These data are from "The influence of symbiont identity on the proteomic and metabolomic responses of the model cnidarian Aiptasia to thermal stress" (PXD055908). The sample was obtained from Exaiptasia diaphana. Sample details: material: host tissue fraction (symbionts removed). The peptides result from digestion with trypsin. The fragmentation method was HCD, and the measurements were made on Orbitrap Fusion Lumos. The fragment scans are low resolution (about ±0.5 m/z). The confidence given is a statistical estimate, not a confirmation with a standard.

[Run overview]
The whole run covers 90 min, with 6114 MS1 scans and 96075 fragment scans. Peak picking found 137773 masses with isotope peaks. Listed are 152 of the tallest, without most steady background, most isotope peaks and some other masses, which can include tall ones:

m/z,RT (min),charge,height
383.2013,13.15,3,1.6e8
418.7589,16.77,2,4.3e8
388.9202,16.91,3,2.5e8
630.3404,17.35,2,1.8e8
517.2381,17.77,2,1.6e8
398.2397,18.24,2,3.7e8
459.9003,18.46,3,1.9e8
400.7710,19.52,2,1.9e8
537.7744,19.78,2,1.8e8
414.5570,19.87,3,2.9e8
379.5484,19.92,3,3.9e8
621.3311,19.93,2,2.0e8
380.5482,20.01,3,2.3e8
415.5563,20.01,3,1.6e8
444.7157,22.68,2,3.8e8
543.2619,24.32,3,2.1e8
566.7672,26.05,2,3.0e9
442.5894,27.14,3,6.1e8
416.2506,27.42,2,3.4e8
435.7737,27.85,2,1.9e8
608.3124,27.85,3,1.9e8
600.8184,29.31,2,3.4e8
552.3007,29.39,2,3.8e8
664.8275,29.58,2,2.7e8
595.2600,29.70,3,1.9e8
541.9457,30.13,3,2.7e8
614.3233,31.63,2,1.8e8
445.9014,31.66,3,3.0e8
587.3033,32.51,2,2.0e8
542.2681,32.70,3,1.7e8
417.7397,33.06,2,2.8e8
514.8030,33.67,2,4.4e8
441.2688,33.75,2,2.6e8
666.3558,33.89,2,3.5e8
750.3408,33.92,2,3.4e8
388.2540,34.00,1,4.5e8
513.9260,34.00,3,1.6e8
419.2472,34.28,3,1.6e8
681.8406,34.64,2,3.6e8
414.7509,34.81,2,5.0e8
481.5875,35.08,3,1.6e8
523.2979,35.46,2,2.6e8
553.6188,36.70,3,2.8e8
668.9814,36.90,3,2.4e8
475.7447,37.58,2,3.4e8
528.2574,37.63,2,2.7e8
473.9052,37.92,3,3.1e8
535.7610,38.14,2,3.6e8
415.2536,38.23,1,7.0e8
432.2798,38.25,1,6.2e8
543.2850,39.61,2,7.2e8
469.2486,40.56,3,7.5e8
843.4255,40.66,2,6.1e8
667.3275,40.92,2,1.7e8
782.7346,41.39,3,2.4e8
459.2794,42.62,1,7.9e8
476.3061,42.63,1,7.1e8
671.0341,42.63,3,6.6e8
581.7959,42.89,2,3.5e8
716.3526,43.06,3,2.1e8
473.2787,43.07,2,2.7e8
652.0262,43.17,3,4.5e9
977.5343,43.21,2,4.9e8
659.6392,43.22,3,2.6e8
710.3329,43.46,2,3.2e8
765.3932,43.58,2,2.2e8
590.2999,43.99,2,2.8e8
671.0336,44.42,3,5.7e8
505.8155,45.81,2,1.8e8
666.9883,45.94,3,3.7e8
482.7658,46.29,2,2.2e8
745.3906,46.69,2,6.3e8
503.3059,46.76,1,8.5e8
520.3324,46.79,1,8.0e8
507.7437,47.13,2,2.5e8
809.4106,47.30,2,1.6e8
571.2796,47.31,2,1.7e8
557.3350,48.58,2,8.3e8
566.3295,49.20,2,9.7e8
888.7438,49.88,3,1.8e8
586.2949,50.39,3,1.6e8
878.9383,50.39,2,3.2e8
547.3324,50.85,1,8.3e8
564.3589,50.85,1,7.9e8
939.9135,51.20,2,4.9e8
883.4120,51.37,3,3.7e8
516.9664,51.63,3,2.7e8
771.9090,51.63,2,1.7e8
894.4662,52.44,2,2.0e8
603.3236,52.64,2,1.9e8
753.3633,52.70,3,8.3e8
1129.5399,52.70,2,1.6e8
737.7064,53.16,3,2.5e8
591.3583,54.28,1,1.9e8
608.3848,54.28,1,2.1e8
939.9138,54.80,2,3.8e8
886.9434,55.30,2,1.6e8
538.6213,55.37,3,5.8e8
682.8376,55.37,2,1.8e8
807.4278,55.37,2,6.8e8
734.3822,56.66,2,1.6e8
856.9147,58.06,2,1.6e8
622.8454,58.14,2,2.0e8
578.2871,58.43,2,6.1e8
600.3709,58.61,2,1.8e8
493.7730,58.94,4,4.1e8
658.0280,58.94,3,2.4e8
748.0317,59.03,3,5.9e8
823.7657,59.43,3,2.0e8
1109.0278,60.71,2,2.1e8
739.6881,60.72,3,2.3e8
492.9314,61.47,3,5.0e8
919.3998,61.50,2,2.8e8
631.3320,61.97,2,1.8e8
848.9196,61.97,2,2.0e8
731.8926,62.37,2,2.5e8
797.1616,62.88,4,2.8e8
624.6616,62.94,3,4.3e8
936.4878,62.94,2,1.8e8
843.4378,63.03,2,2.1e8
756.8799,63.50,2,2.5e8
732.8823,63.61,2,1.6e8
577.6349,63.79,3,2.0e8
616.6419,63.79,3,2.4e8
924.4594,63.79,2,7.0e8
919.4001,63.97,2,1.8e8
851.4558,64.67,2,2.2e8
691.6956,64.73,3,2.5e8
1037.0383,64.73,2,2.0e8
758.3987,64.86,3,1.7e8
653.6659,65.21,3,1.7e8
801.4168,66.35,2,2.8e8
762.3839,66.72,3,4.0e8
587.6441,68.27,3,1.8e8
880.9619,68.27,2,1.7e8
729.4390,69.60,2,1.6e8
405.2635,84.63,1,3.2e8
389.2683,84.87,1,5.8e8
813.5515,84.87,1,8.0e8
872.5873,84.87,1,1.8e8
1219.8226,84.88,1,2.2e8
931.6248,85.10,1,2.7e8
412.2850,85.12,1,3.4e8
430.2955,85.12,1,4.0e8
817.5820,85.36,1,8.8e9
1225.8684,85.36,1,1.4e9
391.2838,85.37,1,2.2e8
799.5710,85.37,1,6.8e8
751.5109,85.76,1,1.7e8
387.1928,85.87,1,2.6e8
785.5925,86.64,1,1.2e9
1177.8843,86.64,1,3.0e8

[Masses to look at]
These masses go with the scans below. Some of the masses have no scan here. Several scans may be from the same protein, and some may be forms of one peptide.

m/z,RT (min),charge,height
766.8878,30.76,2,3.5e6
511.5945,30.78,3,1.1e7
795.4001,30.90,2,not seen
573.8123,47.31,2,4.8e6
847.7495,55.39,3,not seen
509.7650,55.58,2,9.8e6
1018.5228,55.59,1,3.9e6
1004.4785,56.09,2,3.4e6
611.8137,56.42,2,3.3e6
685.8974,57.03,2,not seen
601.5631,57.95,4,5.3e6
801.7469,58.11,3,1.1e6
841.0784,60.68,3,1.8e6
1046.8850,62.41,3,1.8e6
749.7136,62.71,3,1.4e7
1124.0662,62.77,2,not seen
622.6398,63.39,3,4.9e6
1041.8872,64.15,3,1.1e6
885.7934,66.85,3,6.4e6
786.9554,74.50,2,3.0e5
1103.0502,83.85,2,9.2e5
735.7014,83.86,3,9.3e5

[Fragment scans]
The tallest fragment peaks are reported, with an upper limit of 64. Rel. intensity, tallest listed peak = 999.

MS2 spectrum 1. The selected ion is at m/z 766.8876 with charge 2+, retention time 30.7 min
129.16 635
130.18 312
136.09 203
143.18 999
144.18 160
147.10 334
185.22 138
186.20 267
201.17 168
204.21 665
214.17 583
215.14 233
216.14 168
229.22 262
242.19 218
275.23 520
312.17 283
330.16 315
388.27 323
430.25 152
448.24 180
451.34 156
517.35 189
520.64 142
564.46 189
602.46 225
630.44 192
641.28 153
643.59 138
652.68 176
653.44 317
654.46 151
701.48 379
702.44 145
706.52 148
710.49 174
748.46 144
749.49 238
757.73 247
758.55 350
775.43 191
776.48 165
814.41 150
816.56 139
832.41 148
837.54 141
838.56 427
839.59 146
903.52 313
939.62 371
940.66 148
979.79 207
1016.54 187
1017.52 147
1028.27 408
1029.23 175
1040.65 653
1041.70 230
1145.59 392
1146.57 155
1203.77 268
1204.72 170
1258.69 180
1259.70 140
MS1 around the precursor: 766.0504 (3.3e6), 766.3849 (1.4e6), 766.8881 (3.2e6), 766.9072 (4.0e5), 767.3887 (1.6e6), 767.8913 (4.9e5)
Assigned peaks: 129.16 (y1-H2O), 136.09 (Imm-Y), 147.10 (y1), 186.20 (y2-H2O), 201.17 (a3), 204.21 (y2), 229.22 (b3), 275.23 (y3), 312.17 (b4-H2O), 330.16 (b4), 388.27 (y4), 517.35 (y5), 602.46 (y11 2+), 630.44 (y6), 701.48 (y7), 702.44 (y7 isotope), 814.41 (b8-H2O), 832.41 (b8), 838.56 (y8), 839.59 (y8 isotope), 903.52 (b9), 939.62 (y9), 940.66 (y9 isotope), 1016.54 (b10), 1017.52 (b10 isotope), 1040.65 (y10), 1041.70 (y10 isotope), 1145.59 (b11), 1146.57 (b11 isotope), 1203.77 (y11), 1204.72 (y11 isotope), 1258.69 (b12), 1259.70 (b12 isotope)
Candidates, best first:
1) GGNTYTTHALELAGK [very high]
Protein: VWFA domain-containing protein (A0A913XSJ3)

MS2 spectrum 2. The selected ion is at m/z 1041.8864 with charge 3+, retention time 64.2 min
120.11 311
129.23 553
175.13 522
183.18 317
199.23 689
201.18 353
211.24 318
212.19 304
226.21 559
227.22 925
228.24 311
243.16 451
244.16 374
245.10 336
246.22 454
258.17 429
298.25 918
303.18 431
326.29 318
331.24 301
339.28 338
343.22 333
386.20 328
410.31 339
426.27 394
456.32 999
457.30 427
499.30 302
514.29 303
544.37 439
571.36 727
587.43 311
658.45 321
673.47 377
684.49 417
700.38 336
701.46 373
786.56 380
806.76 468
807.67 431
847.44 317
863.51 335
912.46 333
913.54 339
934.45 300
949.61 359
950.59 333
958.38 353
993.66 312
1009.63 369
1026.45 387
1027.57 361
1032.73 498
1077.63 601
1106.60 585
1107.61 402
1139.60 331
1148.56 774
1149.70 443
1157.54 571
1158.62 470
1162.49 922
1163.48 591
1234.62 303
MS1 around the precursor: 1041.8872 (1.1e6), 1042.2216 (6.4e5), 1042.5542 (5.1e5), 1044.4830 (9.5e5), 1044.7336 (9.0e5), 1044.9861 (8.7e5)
Assigned peaks: 199.23 (a2), 227.22 (b2), 246.22 (y2), 298.25 (b3), 456.32 (y4), 587.43 (y5), 700.38 (y6), 863.51 (y15 2+), 1162.49 (y21 2+)
Candidates, best first:
1) ILAVENC[Carbamidomethyl]PQIASTLPNEDKESLLMPIVK as its M+1 isotope [moderate]
Protein: Phosphatase PP2A regulatory subunit A/Splicing factor 3B subunit 1-like HEAT repeat domain-containing protein (A0A913Y220), if the peptide is right

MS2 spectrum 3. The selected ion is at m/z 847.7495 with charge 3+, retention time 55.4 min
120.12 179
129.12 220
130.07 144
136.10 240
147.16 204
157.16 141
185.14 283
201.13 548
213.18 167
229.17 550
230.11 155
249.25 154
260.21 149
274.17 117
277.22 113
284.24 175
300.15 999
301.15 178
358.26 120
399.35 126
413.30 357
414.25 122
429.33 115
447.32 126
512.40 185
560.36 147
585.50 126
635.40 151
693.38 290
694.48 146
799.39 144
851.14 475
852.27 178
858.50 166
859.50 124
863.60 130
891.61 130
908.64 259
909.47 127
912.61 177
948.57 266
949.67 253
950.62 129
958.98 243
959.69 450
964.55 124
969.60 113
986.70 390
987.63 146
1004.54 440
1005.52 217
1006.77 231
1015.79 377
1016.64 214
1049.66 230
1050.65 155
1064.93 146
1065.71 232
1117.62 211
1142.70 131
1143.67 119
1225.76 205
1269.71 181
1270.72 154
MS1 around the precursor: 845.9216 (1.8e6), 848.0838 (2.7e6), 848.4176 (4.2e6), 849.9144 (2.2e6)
Assigned peaks: 129.12 (y1-H2O), 136.10 (Imm-Y), 147.16 (y1), 201.13 (a2), 229.17 (b2), 260.21 (y2), 300.15 (b3), 413.30 (b4), 414.25 (b4 isotope), 512.40 (b5), 635.40 (y11 2+), 851.14 (y16 2+), 891.61 (y7), 908.64 (y17 2+), 948.57 (y8), 958.98 (y18 2+), 986.70 (b20-H2O 2+), 1015.79 (y19 2+), 1049.66 (y9), 1050.65 (y9 isotope), 1064.93 (y20 2+), 1269.71 (y11), 1270.72 (y11 isotope)
Candidates, best first:
1) DIAIVLTDGGSDDGYTGPNKEYIK [very high]
Protein: VWFA domain-containing protein (A0A913XSJ3)

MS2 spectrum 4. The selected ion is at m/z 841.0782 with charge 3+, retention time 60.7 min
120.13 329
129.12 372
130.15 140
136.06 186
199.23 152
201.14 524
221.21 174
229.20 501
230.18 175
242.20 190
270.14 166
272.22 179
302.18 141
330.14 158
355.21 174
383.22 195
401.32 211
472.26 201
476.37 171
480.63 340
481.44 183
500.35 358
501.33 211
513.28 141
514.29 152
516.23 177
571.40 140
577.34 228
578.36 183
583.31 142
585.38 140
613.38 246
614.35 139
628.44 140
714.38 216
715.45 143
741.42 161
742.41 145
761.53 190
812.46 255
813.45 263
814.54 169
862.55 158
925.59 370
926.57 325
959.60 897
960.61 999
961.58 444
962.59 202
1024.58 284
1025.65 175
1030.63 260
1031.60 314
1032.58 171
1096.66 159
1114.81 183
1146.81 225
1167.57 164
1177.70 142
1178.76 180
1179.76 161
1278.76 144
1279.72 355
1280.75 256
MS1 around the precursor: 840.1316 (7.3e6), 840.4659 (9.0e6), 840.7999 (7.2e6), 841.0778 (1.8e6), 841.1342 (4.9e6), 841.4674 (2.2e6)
Assigned peaks: 129.12 (y1-H2O), 136.06 (Imm-Y), 513.28 (b4), 516.23 (y5), 628.44 (b5), 741.42 (b6), 812.46 (b7), 925.59 (b8), 1024.58 (b9), 1025.65 (b9 isotope), 1167.57 (y12), 1178.76 (b23-H2O 2+)
Candidates, best first:
1) ENIRDIAIVLTDGGSDDGYTGPNK as its M+1 isotope [moderate]
Protein: VWFA domain-containing protein (A0A913XSJ3), if the peptide is right

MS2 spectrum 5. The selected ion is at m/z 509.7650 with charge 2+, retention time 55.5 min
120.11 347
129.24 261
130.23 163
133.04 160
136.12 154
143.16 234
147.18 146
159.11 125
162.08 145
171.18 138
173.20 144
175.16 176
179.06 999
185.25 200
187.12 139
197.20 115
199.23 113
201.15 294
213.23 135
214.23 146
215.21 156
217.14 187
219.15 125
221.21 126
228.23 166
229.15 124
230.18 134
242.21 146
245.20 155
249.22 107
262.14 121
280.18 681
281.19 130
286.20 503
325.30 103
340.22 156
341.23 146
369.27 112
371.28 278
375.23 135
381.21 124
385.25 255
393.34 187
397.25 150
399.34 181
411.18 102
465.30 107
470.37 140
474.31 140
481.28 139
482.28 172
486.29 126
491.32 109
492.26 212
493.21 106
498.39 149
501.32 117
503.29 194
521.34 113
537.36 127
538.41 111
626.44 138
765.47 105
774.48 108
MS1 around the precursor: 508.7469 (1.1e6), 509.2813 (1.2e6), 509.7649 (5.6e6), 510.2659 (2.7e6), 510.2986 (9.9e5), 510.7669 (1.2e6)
Assigned peaks: 143.16 (a2), 171.18 (b2), 179.06 (y1), 262.14 (y2-H2O), 280.18 (y2), 286.20 (b3), 375.23 (y3-H2O), 393.34 (y3), 399.34 (b4), 498.39 (b5), 503.29 (y4-H2O), 521.34 (y4), 626.44 (b6)
Candidates, best first:
1) LGDIVQLTC[Carbamidomethyl] [very high]
Protein: VWFA domain-containing protein (A0A913XSJ3)

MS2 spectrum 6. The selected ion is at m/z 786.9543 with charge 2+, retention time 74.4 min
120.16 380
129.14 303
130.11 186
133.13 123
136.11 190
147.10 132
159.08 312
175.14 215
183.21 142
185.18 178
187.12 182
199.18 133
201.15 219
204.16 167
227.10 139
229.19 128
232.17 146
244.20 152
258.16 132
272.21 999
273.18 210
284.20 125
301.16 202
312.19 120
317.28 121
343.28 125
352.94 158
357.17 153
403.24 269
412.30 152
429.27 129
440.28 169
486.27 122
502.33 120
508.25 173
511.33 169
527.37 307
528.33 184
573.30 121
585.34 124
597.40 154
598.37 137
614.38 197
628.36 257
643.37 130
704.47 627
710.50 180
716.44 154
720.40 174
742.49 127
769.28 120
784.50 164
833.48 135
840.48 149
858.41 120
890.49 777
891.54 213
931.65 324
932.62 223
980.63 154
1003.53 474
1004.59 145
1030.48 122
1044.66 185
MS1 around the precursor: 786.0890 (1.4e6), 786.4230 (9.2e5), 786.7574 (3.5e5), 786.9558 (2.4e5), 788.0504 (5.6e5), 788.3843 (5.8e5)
Assigned peaks: 129.14 (y1-H2O), 147.10 (y1), 159.08 (b2), 187.12 (y2-NH3), 204.16 (y2), 244.20 (a3), 272.21 (b3), 317.28 (y3), 343.28 (b4), 412.30 (y4-H2O or b5-H2O), 511.33 (b6-H2O), 527.37 (y5), 597.40 (y6-NH3), 614.38 (y6), 710.50 (y7-NH3), 784.50 (y8), 931.65 (y9), 932.62 (y9 isotope), 1044.66 (y10)
Candidates, best first:
1) SALASVIM[Oxidation]GLSPLLGK [very high]
Protein: Phosphatase PP2A regulatory subunit A/Splicing factor 3B subunit 1-like HEAT repeat domain-containing protein (A0A913Y220)

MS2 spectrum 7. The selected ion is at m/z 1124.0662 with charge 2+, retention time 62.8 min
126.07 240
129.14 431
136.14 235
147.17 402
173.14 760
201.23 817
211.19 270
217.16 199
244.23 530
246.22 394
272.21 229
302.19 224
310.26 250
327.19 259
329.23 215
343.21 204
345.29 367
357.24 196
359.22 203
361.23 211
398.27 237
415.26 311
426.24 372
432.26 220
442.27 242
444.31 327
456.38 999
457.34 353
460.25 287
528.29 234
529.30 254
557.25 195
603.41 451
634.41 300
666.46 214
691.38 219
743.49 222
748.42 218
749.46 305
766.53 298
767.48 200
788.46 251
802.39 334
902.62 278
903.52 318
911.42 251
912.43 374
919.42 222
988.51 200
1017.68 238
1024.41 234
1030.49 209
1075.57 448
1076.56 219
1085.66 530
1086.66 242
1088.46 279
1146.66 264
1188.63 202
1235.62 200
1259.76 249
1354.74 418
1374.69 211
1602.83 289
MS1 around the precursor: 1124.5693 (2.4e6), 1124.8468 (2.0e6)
Assigned peaks: 129.14 (y1-H2O), 136.14 (Imm-Y), 147.17 (y1), 173.14 (a2), 201.23 (b2), 244.23 (a3), 246.22 (y2), 272.21 (b3), 329.23 (b4), 359.22 (y3), 426.24 (b5-H2O), 444.31 (b5), 456.38 (y4), 457.34 (y4 isotope), 529.30 (a6), 557.25 (b6), 603.41 (y5), 748.42 (y6-H2O), 749.46 (y6-NH3), 766.53 (y6), 802.39 (y13 2+), 902.62 (y15 2+), 903.52 (y7), 988.51 (b10), 1017.68 (y8), 1024.41 (y18 2+), 1146.66 (y9), 1259.76 (y10), 1374.69 (y11)
Candidates, best first:
1) SIAGDLSTQDLENHYFPLVK [very high]
Protein: Phosphatase PP2A regulatory subunit A/Splicing factor 3B subunit 1-like HEAT repeat domain-containing protein (A0A913Y220)

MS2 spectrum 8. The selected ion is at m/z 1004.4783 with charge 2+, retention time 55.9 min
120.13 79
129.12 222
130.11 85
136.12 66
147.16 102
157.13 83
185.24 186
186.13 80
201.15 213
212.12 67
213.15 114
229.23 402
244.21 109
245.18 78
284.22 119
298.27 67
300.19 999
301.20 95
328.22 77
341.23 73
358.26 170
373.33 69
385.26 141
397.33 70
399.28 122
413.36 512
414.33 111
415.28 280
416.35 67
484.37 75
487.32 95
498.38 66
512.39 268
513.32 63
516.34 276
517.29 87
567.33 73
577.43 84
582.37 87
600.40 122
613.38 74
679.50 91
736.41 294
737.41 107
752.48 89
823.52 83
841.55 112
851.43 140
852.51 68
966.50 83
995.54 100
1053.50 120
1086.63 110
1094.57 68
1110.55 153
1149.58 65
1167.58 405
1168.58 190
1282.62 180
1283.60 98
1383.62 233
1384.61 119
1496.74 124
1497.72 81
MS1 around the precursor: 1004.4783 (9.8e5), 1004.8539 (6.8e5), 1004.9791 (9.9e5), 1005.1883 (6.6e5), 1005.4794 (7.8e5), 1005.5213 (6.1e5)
Compared with scan 3, this peptide measures about 533.28 Da lighter. Shared peaks include that scan's b2, b3, b4, b5 and y1. Shifted by that mass: scan 3's y7 to 358.26 (y3 here), y8 to 415.28 (y4 here), y9 to 516.34 (y5 here), y11 to 736.41 (y7 here).
Assigned peaks: 129.12 (y1-H2O), 136.12 (Imm-Y), 147.16 (y1), 201.15 (a2), 212.12 (b2-NH3), 229.23 (b2), 244.21 (y2-NH3), 300.19 (b3), 341.23 (y3-NH3), 358.26 (y3), 385.26 (a4), 397.33 (y4-H2O), 413.36 (b4), 414.33 (b4 isotope), 415.28 (y4), 416.35 (y4 isotope), 484.37 (a5), 498.38 (y5-H2O), 512.39 (b5), 513.32 (b5 isotope), 516.34 (y5), 517.29 (y5 isotope), 679.50 (y6), 736.41 (y7), 737.41 (y7 isotope), 823.52 (b8-H2O), 841.55 (b8), 851.43 (y8), 852.51 (y8 isotope), 966.50 (y9), 995.54 (precursor-H2O 2+), 1053.50 (y10), 1110.55 (y11), 1149.58 (y12-H2O), 1167.58 (y12), 1168.58 (y12 isotope), 1282.62 (y13), 1283.60 (y13 isotope), 1383.62 (y14), 1384.61 (y14 isotope), 1496.74 (y15), 1497.72 (y15 isotope)
Candidates, best first:
1) DIAIVLTDGGSDDGYTGPNK [very high]
Protein: VWFA domain-containing protein (A0A913XSJ3)

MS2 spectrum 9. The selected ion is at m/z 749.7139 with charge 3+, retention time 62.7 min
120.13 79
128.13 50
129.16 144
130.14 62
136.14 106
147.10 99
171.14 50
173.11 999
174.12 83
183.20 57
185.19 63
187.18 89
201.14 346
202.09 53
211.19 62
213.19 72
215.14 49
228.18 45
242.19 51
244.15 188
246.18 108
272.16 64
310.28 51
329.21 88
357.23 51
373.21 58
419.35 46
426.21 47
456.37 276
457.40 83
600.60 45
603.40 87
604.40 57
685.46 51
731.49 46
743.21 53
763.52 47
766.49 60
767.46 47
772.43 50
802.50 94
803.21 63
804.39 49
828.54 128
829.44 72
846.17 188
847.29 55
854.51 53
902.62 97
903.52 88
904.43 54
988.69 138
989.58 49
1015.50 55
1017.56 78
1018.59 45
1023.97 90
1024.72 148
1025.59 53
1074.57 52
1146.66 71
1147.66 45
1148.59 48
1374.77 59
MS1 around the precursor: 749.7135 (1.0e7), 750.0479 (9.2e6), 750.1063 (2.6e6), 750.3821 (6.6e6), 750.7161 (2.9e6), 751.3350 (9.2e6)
Same neutral mass as scan 7, at another charge and at about the same time. Recurring here: scan 7's y6, y7, y8, y9, y11, y13 2+, y15 2+ and y18 2+.
Assigned peaks: 120.13 (Imm-F), 129.16 (y1-H2O), 136.14 (Imm-Y), 147.10 (y1), 173.11 (a2), 183.20 (b2-H2O), 201.14 (b2), 228.18 (y2-H2O), 244.15 (a3), 246.18 (y2), 272.16 (b3), 329.21 (b4), 426.21 (b5-H2O), 456.37 (y4), 457.40 (y4 isotope), 603.40 (y5), 766.49 (y6), 802.50 (y13 2+), 846.17 (y14 2+), 902.62 (y15 2+), 903.52 (y7), 904.43 (y7 isotope), 988.69 (y17 2+), 1017.56 (y8), 1018.59 (y8 isotope), 1023.97 (y18 2+), 1146.66 (y9), 1147.66 (y9 isotope), 1374.77 (y11)
Candidates, best first:
1) SIAGDLSTQDLENHYFPLVK [very high]
Protein: Phosphatase PP2A regulatory subunit A/Splicing factor 3B subunit 1-like HEAT repeat domain-containing protein (A0A913Y220)

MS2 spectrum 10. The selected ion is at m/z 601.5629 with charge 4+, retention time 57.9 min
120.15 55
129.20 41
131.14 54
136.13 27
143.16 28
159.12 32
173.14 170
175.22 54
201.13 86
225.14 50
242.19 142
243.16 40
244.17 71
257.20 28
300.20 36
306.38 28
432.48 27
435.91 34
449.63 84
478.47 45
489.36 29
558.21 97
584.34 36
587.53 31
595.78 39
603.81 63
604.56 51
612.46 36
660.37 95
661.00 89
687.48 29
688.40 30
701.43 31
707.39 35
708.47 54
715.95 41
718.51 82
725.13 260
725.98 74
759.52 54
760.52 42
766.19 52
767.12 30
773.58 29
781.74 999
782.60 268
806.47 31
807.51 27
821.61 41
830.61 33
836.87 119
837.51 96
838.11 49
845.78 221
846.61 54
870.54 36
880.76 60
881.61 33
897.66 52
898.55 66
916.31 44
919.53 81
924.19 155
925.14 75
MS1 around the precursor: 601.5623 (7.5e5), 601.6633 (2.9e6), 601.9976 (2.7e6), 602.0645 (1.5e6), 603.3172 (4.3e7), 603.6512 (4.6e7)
Against scan 9, the neutral mass is about 156.10 Da heavier. The peaks in common include that scan's b2. Shifted by that mass, divided by the ion's charge: that scan's y4 to 612.46 (y5 here), y5 to 759.52 (y6 here), y14 2+ to 924.19 (y15 2+ here).
Assigned peaks: 120.15 (Imm-F), 136.13 (Imm-Y), 173.14 (a2), 175.22 (y1), 201.13 (b2), 244.17 (a3), 612.46 (y5), 708.47 (y11 2+), 759.52 (y6), 924.19 (y15 2+)
Candidates, best first:
1) SIAGDLSTQDLENHYFPLVKR [high]
Protein: Phosphatase PP2A regulatory subunit A/Splicing factor 3B subunit 1-like HEAT repeat domain-containing protein (A0A913Y220)

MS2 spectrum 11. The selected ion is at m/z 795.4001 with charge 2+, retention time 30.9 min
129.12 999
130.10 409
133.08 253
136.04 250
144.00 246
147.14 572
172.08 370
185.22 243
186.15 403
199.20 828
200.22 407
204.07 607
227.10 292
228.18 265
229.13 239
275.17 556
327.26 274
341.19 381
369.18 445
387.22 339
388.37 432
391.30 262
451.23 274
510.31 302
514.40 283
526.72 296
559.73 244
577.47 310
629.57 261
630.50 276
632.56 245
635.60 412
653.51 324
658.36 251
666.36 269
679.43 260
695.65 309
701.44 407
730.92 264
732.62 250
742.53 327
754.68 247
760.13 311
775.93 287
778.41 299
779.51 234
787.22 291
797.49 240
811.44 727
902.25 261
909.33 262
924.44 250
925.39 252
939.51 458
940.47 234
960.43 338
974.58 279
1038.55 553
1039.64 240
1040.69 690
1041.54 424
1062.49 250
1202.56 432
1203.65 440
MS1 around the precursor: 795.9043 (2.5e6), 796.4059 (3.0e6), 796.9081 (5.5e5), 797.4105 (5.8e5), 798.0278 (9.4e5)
Relative to scan 1, the neutral mass is about 57.02 Da heavier. Shared peaks include that scan's y2, y3, y4, y6, y7, y9, y10 and y11. Moved by the same mass: scan 1's b4 to 387.22, b9 to 960.43, b11 to 1202.56.
Assigned peaks: 129.12 (y1-H2O), 136.04 (Imm-Y), 144.00 (a2), 147.14 (y1), 172.08 (b2), 186.15 (y2-H2O), 204.07 (y2), 275.17 (y3), 369.18 (b4-H2O), 387.22 (b4), 388.37 (y4), 630.50 (y6), 658.36 (b12 2+), 701.44 (y7), 939.51 (y9), 940.47 (y9 isotope), 960.43 (b9), 1040.69 (y10), 1041.54 (y10 isotope), 1202.56 (b11), 1203.65 (y11)
Candidates, best first:
1) [Carbamidomethyl]-GGNTYTTHALELAGK [moderate]
Protein: VWFA domain-containing protein (A0A913XSJ3), if the peptide is right

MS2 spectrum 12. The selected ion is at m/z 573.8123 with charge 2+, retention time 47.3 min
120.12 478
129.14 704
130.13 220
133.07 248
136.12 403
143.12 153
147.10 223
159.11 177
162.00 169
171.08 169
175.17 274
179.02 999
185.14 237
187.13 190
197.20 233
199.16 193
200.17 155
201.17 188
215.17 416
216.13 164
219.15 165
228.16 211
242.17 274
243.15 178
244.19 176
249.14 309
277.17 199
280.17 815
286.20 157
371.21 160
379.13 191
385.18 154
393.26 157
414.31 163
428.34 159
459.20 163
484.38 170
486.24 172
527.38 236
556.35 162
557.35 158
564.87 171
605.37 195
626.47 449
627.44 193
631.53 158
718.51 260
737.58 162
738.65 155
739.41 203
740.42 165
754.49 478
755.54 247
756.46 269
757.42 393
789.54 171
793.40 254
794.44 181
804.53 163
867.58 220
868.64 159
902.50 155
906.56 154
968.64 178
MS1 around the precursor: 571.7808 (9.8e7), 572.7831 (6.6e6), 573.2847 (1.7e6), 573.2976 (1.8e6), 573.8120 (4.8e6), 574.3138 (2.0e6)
Relative to scan 5, this peptide measures about 128.09 Da heavier. Recurring here: scan 5's y1, y2 and y3. Shifted by that mass: scan 5's b3 to 414.31 (b4 here), b4 to 527.38 (b5 here), b5 to 626.47 (b6 here), b6 to 754.49 (b7 here).
Assigned peaks: 179.02 (y1), 242.17 (b2), 280.17 (y2), 393.26 (y3), 414.31 (b4), 527.38 (b5), 564.87 (precursor-H2O 2+), 626.47 (b6), 627.44 (b6 isotope), 754.49 (b7), 755.54 (b7 isotope), 867.58 (b8), 968.64 (b9)
Candidates, best first:
1) KLGDIVQLTC[Carbamidomethyl] [very high]
Protein: VWFA domain-containing protein (A0A913XSJ3)

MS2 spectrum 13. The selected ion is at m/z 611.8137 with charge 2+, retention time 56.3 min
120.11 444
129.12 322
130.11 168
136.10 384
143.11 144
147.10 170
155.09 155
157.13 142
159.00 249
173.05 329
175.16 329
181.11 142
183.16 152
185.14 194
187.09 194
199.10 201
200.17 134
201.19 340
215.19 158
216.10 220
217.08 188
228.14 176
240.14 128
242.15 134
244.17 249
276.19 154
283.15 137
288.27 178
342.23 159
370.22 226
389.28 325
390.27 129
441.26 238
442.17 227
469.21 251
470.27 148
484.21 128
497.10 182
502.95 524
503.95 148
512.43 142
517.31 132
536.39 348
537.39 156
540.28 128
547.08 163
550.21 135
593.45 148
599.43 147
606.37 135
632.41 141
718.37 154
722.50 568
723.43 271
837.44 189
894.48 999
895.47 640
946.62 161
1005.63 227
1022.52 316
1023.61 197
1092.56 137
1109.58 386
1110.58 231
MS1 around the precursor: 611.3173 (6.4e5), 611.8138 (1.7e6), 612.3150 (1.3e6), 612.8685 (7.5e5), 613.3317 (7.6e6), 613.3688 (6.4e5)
Assigned peaks: 120.11 (Imm-F), 157.13 (y1-H2O), 159.00 (Imm-W), 173.05 (a2), 175.16 (y1), 183.16 (b2-H2O), 201.19 (b2), 288.27 (y2), 389.28 (y3), 484.21 (b5-NH3), 536.39 (y4), 537.39 (y4 isotope), 722.50 (y5), 723.43 (y5 isotope), 837.44 (y6), 894.48 (y7), 895.47 (y7 isotope), 1022.52 (y8), 1023.61 (y8 isotope), 1092.56 (y9-NH3), 1109.58 (y9), 1110.58 (y9 isotope)
Candidates, best first:
1) LSQGDWFTLR [very high]
Protein: Phosphatase PP2A regulatory subunit A/Splicing factor 3B subunit 1-like HEAT repeat domain-containing protein (A0A913Y220)

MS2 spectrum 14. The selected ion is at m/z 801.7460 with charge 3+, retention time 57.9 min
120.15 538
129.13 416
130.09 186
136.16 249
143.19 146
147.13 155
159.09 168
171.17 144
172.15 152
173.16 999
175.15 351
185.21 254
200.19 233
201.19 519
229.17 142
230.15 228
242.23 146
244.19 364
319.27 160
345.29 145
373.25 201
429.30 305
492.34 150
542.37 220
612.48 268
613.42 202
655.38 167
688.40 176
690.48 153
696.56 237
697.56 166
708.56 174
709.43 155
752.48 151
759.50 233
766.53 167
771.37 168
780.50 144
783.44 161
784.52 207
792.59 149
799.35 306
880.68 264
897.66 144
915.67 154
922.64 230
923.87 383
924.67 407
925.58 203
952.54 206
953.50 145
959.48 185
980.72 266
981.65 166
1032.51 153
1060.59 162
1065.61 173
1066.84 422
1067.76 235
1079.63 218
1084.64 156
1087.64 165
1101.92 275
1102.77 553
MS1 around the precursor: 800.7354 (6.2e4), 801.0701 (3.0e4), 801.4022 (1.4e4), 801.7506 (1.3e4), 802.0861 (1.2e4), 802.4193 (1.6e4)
Same neutral mass as scan 10, at another charge and at about the same time. Recurring here: scan 10's b2, y1, y5, y6, y11 2+ and y15 2+.
Assigned peaks: 120.15 (Imm-F), 136.16 (Imm-Y), 173.16 (a2), 175.15 (y1), 201.19 (b2), 244.19 (a3), 542.37 (b11-H2O 2+), 612.48 (y5), 708.56 (y11 2+), 759.50 (y6), 880.68 (y14 2+), 922.64 (y7), 923.87 (y15 2+), 980.72 (y16 2+), 1066.84 (y18 2+)
Candidates, best first:
1) SIAGDLSTQDLENHYFPLVKR [very high]
Protein: Phosphatase PP2A regulatory subunit A/Splicing factor 3B subunit 1-like HEAT repeat domain-containing protein (A0A913Y220)

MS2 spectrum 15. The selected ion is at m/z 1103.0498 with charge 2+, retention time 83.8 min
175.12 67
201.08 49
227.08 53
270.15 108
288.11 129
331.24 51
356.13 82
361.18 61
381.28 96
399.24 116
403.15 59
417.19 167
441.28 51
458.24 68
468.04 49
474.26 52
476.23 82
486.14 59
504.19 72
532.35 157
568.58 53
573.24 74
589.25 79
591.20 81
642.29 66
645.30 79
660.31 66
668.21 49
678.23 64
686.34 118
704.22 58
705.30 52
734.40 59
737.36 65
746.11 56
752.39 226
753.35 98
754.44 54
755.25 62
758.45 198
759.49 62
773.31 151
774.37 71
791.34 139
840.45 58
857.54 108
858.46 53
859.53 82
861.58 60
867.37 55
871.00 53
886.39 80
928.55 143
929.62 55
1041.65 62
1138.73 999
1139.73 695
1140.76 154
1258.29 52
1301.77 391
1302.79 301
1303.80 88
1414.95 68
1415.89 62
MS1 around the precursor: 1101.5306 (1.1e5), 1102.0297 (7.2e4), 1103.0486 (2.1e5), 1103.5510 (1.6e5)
Assigned peaks: 175.12 (y1), 201.08 (b2), 270.15 (b3-H2O), 288.11 (b3), 399.24 (y3-H2O or b4-H2O), 417.19 (b4 or y3), 474.26 (b5), 532.35 (y4), 589.25 (b6), 645.30 (y5), 686.34 (b7-H2O), 704.22 (b7), 758.45 (y6), 759.49 (y6 isotope), 773.31 (b8-H2O), 774.37 (b8-H2O isotope), 791.34 (b8), 840.45 (y7-NH3), 857.54 (y7), 858.46 (y7 isotope), 886.39 (b9-H2O), 928.55 (y8), 929.62 (y8 isotope), 1041.65 (y9), 1138.73 (y10), 1139.73 (y10 isotope), 1301.77 (y11), 1302.79 (y11 isotope), 1414.95 (y12), 1415.89 (y12 isotope)
Candidates, best first:
1) [Acetyl]-ASSEGDDSLYPIAVLIDELR [very high]
Protein: Phosphatase PP2A regulatory subunit A/Splicing factor 3B subunit 1-like HEAT repeat domain-containing protein (A0A913Y220)

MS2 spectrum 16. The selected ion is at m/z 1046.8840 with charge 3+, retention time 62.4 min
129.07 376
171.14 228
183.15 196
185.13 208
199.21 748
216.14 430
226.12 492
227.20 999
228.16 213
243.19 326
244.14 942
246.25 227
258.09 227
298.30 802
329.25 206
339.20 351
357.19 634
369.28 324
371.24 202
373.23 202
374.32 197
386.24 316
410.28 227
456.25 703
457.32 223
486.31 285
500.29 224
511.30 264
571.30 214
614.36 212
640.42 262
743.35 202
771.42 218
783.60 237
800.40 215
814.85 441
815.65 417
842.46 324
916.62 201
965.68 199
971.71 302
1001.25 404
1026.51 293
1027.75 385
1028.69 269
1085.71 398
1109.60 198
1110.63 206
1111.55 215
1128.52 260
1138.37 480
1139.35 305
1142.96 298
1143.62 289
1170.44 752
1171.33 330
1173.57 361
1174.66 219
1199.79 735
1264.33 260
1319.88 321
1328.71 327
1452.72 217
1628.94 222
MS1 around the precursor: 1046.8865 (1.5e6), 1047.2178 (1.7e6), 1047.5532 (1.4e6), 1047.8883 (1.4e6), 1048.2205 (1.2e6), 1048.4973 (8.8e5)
Assigned peaks: 129.07 (y1-H2O), 199.21 (a2), 227.20 (b2), 246.25 (y2), 298.30 (b3), 456.25 (y4), 457.32 (y4 isotope), 640.42 (b6), 800.40 (b7), 814.85 (y14 2+), 916.62 (y8), 965.68 (y17 2+), 971.71 (y26 3+), 1001.25 (y18 2+), 1110.63 (a10), 1138.37 (b10), 1139.35 (b10 isotope), 1170.44 (y21 2+), 1173.57 (y10), 1174.66 (y10 isotope), 1628.94 (y14)
Candidates, best first:
1) ILAVENC[Carbamidomethyl]PQIASTLPNEDKESLLM[Oxidation]PIVK [high]
Protein: Phosphatase PP2A regulatory subunit A/Splicing factor 3B subunit 1-like HEAT repeat domain-containing protein (A0A913Y220)

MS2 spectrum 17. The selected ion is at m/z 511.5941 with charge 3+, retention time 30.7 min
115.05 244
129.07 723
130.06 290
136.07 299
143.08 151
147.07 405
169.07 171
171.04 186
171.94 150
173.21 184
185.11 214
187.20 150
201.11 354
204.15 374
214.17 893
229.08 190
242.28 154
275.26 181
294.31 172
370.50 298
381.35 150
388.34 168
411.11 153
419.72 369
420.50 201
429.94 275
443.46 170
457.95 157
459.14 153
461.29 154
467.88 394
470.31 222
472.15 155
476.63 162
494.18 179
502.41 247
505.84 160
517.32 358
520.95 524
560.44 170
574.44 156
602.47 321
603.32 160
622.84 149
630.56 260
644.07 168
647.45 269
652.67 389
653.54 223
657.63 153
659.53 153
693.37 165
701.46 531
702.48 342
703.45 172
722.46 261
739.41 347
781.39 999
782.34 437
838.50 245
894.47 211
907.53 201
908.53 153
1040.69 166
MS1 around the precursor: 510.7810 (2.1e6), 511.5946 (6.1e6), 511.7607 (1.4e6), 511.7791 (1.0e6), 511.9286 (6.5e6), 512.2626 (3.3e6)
Same neutral mass as scan 1, at another charge and at about the same time. Recurring here: that scan's y2, y3, y4, y5, y7, y8, y10 and y11 2+.
Assigned peaks: 115.05 (b2), 129.07 (y1-H2O), 136.07 (Imm-Y), 147.07 (y1), 201.11 (a3), 204.15 (y2), 229.08 (b3), 275.26 (y3), 388.34 (y4), 419.72 (y8 2+), 470.31 (y9 2+), 505.84 (precursor-H2O 3+), 517.32 (y5), 520.95 (y10 2+), 602.47 (y11 2+), 652.67 (y12 2+), 701.46 (y7), 838.50 (y8), 1040.69 (y10)
Candidates, best first:
1) GGNTYTTHALELAGK [very high]
Protein: VWFA domain-containing protein (A0A913XSJ3)

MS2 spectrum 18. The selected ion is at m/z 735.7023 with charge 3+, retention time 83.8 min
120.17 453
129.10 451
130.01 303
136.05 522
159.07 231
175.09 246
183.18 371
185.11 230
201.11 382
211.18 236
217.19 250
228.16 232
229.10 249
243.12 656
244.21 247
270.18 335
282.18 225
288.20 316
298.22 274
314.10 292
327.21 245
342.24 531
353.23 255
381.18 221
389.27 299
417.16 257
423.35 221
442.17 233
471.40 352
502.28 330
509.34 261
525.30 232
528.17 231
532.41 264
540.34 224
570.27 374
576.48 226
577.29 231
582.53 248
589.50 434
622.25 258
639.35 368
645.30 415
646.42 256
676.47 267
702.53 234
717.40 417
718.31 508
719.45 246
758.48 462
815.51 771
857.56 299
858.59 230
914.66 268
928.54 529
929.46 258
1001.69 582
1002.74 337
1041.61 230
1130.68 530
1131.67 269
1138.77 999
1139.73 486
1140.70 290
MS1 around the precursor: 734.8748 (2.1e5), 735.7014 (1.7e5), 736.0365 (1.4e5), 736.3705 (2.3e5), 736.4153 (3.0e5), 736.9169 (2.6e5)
Same neutral mass as scan 15, in a different charge state and at about the same time. Shared peaks include that scan's y1, y4, y5, y6, y7, y8, y9 and y10.
Assigned peaks: 136.05 (Imm-Y), 175.09 (y1), 201.11 (b2), 270.18 (y2-H2O or b3-H2O), 288.20 (y2), 417.16 (b4), 525.30 (b10-H2O 2+), 532.41 (y4), 570.27 (y10 2+), 639.35 (b12 2+), 645.30 (y5), 758.48 (y6), 857.56 (y7), 928.54 (y8), 929.46 (y8 isotope), 1041.61 (y9), 1138.77 (y10), 1139.73 (y10 isotope)
Candidates, best first:
1) [Acetyl]-ASSEGDDSLYPIAVLIDELR [very high]
Protein: Phosphatase PP2A regulatory subunit A/Splicing factor 3B subunit 1-like HEAT repeat domain-containing protein (A0A913Y220)

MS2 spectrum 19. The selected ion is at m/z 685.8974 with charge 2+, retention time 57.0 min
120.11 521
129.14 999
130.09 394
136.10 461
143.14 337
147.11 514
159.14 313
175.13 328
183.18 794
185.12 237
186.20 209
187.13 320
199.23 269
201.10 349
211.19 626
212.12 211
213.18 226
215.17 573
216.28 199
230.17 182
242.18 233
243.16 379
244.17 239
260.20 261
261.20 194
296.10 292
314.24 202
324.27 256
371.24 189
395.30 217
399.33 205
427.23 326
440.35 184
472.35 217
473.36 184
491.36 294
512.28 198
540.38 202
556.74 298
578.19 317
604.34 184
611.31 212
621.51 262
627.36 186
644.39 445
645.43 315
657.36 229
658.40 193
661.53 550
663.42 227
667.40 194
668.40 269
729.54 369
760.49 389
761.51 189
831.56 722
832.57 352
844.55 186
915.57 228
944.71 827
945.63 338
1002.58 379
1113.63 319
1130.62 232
Assigned peaks: 129.14 (y1-H2O), 147.11 (y1), 199.23 (b2-H2O), 242.18 (y2-H2O), 260.20 (y2), 296.10 (b3-H2O), 314.24 (b3), 399.33 (a4), 427.23 (b4), 491.36 (y5), 512.28 (a5), 540.38 (b5), 578.19 (y12 2+), 604.34 (y6), 611.31 (b6), 661.53 (y7), 760.49 (y8), 761.51 (y8 isotope), 831.56 (y9), 832.57 (y9 isotope), 944.71 (y10), 945.63 (y10 isotope)
Candidates, best first:
1) DTPIIAVGIGSSIK [very high]
Protein: VWFA domain-containing protein (A0A913XSJ3)

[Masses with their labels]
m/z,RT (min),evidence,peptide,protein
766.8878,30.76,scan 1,GGNTYTTHALELAGK,VWFA domain-containing protein (A0A913XSJ3)
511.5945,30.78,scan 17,GGNTYTTHALELAGK,VWFA domain-containing protein (A0A913XSJ3)
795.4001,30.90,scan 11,[Carbamidomethyl]-GGNTYTTHALELAGK (uncertain),"VWFA domain-containing protein (A0A913XSJ3), if the peptide is right"
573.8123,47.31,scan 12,KLGDIVQLTC[Carbamidomethyl],VWFA domain-containing protein (A0A913XSJ3)
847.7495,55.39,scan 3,DIAIVLTDGGSDDGYTGPNKEYIK,VWFA domain-containing protein (A0A913XSJ3)
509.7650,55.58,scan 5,LGDIVQLTC[Carbamidomethyl],VWFA domain-containing protein (A0A913XSJ3)
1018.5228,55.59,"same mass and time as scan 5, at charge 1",LGDIVQLTC[Carbamidomethyl],VWFA domain-containing protein (A0A913XSJ3)
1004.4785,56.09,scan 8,DIAIVLTDGGSDDGYTGPNK,VWFA domain-containing protein (A0A913XSJ3)
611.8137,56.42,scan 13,LSQGDWFTLR,Phosphatase PP2A regulatory subunit A/Splicing factor 3B subunit 1-like HEAT repeat domain-containing protein (A0A913Y220)
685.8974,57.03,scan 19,DTPIIAVGIGSSIK,VWFA domain-containing protein (A0A913XSJ3)
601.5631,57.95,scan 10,SIAGDLSTQDLENHYFPLVKR,Phosphatase PP2A regulatory subunit A/Splicing factor 3B subunit 1-like HEAT repeat domain-containing protein (A0A913Y220)
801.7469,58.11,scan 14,SIAGDLSTQDLENHYFPLVKR,Phosphatase PP2A regulatory subunit A/Splicing factor 3B subunit 1-like HEAT repeat domain-containing protein (A0A913Y220)
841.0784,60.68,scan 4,ENIRDIAIVLTDGGSDDGYTGPNK as its M+1 isotope (uncertain),"VWFA domain-containing protein (A0A913XSJ3), if the peptide is right"
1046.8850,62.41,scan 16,ILAVENC[Carbamidomethyl]PQIASTLPNEDKESLLM[Oxidation]PIVK,Phosphatase PP2A regulatory subunit A/Splicing factor 3B subunit 1-like HEAT repeat domain-containing protein (A0A913Y220)
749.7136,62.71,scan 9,SIAGDLSTQDLENHYFPLVK,Phosphatase PP2A regulatory subunit A/Splicing factor 3B subunit 1-like HEAT repeat domain-containing protein (A0A913Y220)
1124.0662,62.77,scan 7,SIAGDLSTQDLENHYFPLVK,Phosphatase PP2A regulatory subunit A/Splicing factor 3B subunit 1-like HEAT repeat domain-containing protein (A0A913Y220)
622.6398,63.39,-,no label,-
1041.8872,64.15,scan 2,ILAVENC[Carbamidomethyl]PQIASTLPNEDKESLLMPIVK as its M+1 isotope (uncertain),"Phosphatase PP2A regulatory subunit A/Splicing factor 3B subunit 1-like HEAT repeat domain-containing protein (A0A913Y220), if the peptide is right"
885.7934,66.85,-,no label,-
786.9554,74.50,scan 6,SALASVIM[Oxidation]GLSPLLGK,Phosphatase PP2A regulatory subunit A/Splicing factor 3B subunit 1-like HEAT repeat domain-containing protein (A0A913Y220)
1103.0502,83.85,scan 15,[Acetyl]-ASSEGDDSLYPIAVLIDELR,Phosphatase PP2A regulatory subunit A/Splicing factor 3B subunit 1-like HEAT repeat domain-containing protein (A0A913Y220)
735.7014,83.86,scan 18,[Acetyl]-ASSEGDDSLYPIAVLIDELR,Phosphatase PP2A regulatory subunit A/Splicing factor 3B subunit 1-like HEAT repeat domain-containing protein (A0A913Y220)

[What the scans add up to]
- Scans 1, 3, 5, 8, 12, 17 and 19: 6 peptides of VWFA domain-containing protein (A0A913XSJ3). These scans cover residues 202-216, 232-269 and 296-305 of its 305 residues. Scans 4 and 11 may belong here too.
- Scans 6, 7, 9, 10, 13, 14, 15, 16 and 18: 6 peptides of Phosphatase PP2A regulatory subunit A/Splicing factor 3B subunit 1-like HEAT repeat domain-containing protein (A0A913Y220). These scans cover residues 2-21, 114-144, 222-249 and 343-358 of its 586 residues. Scan 2 may belong here too.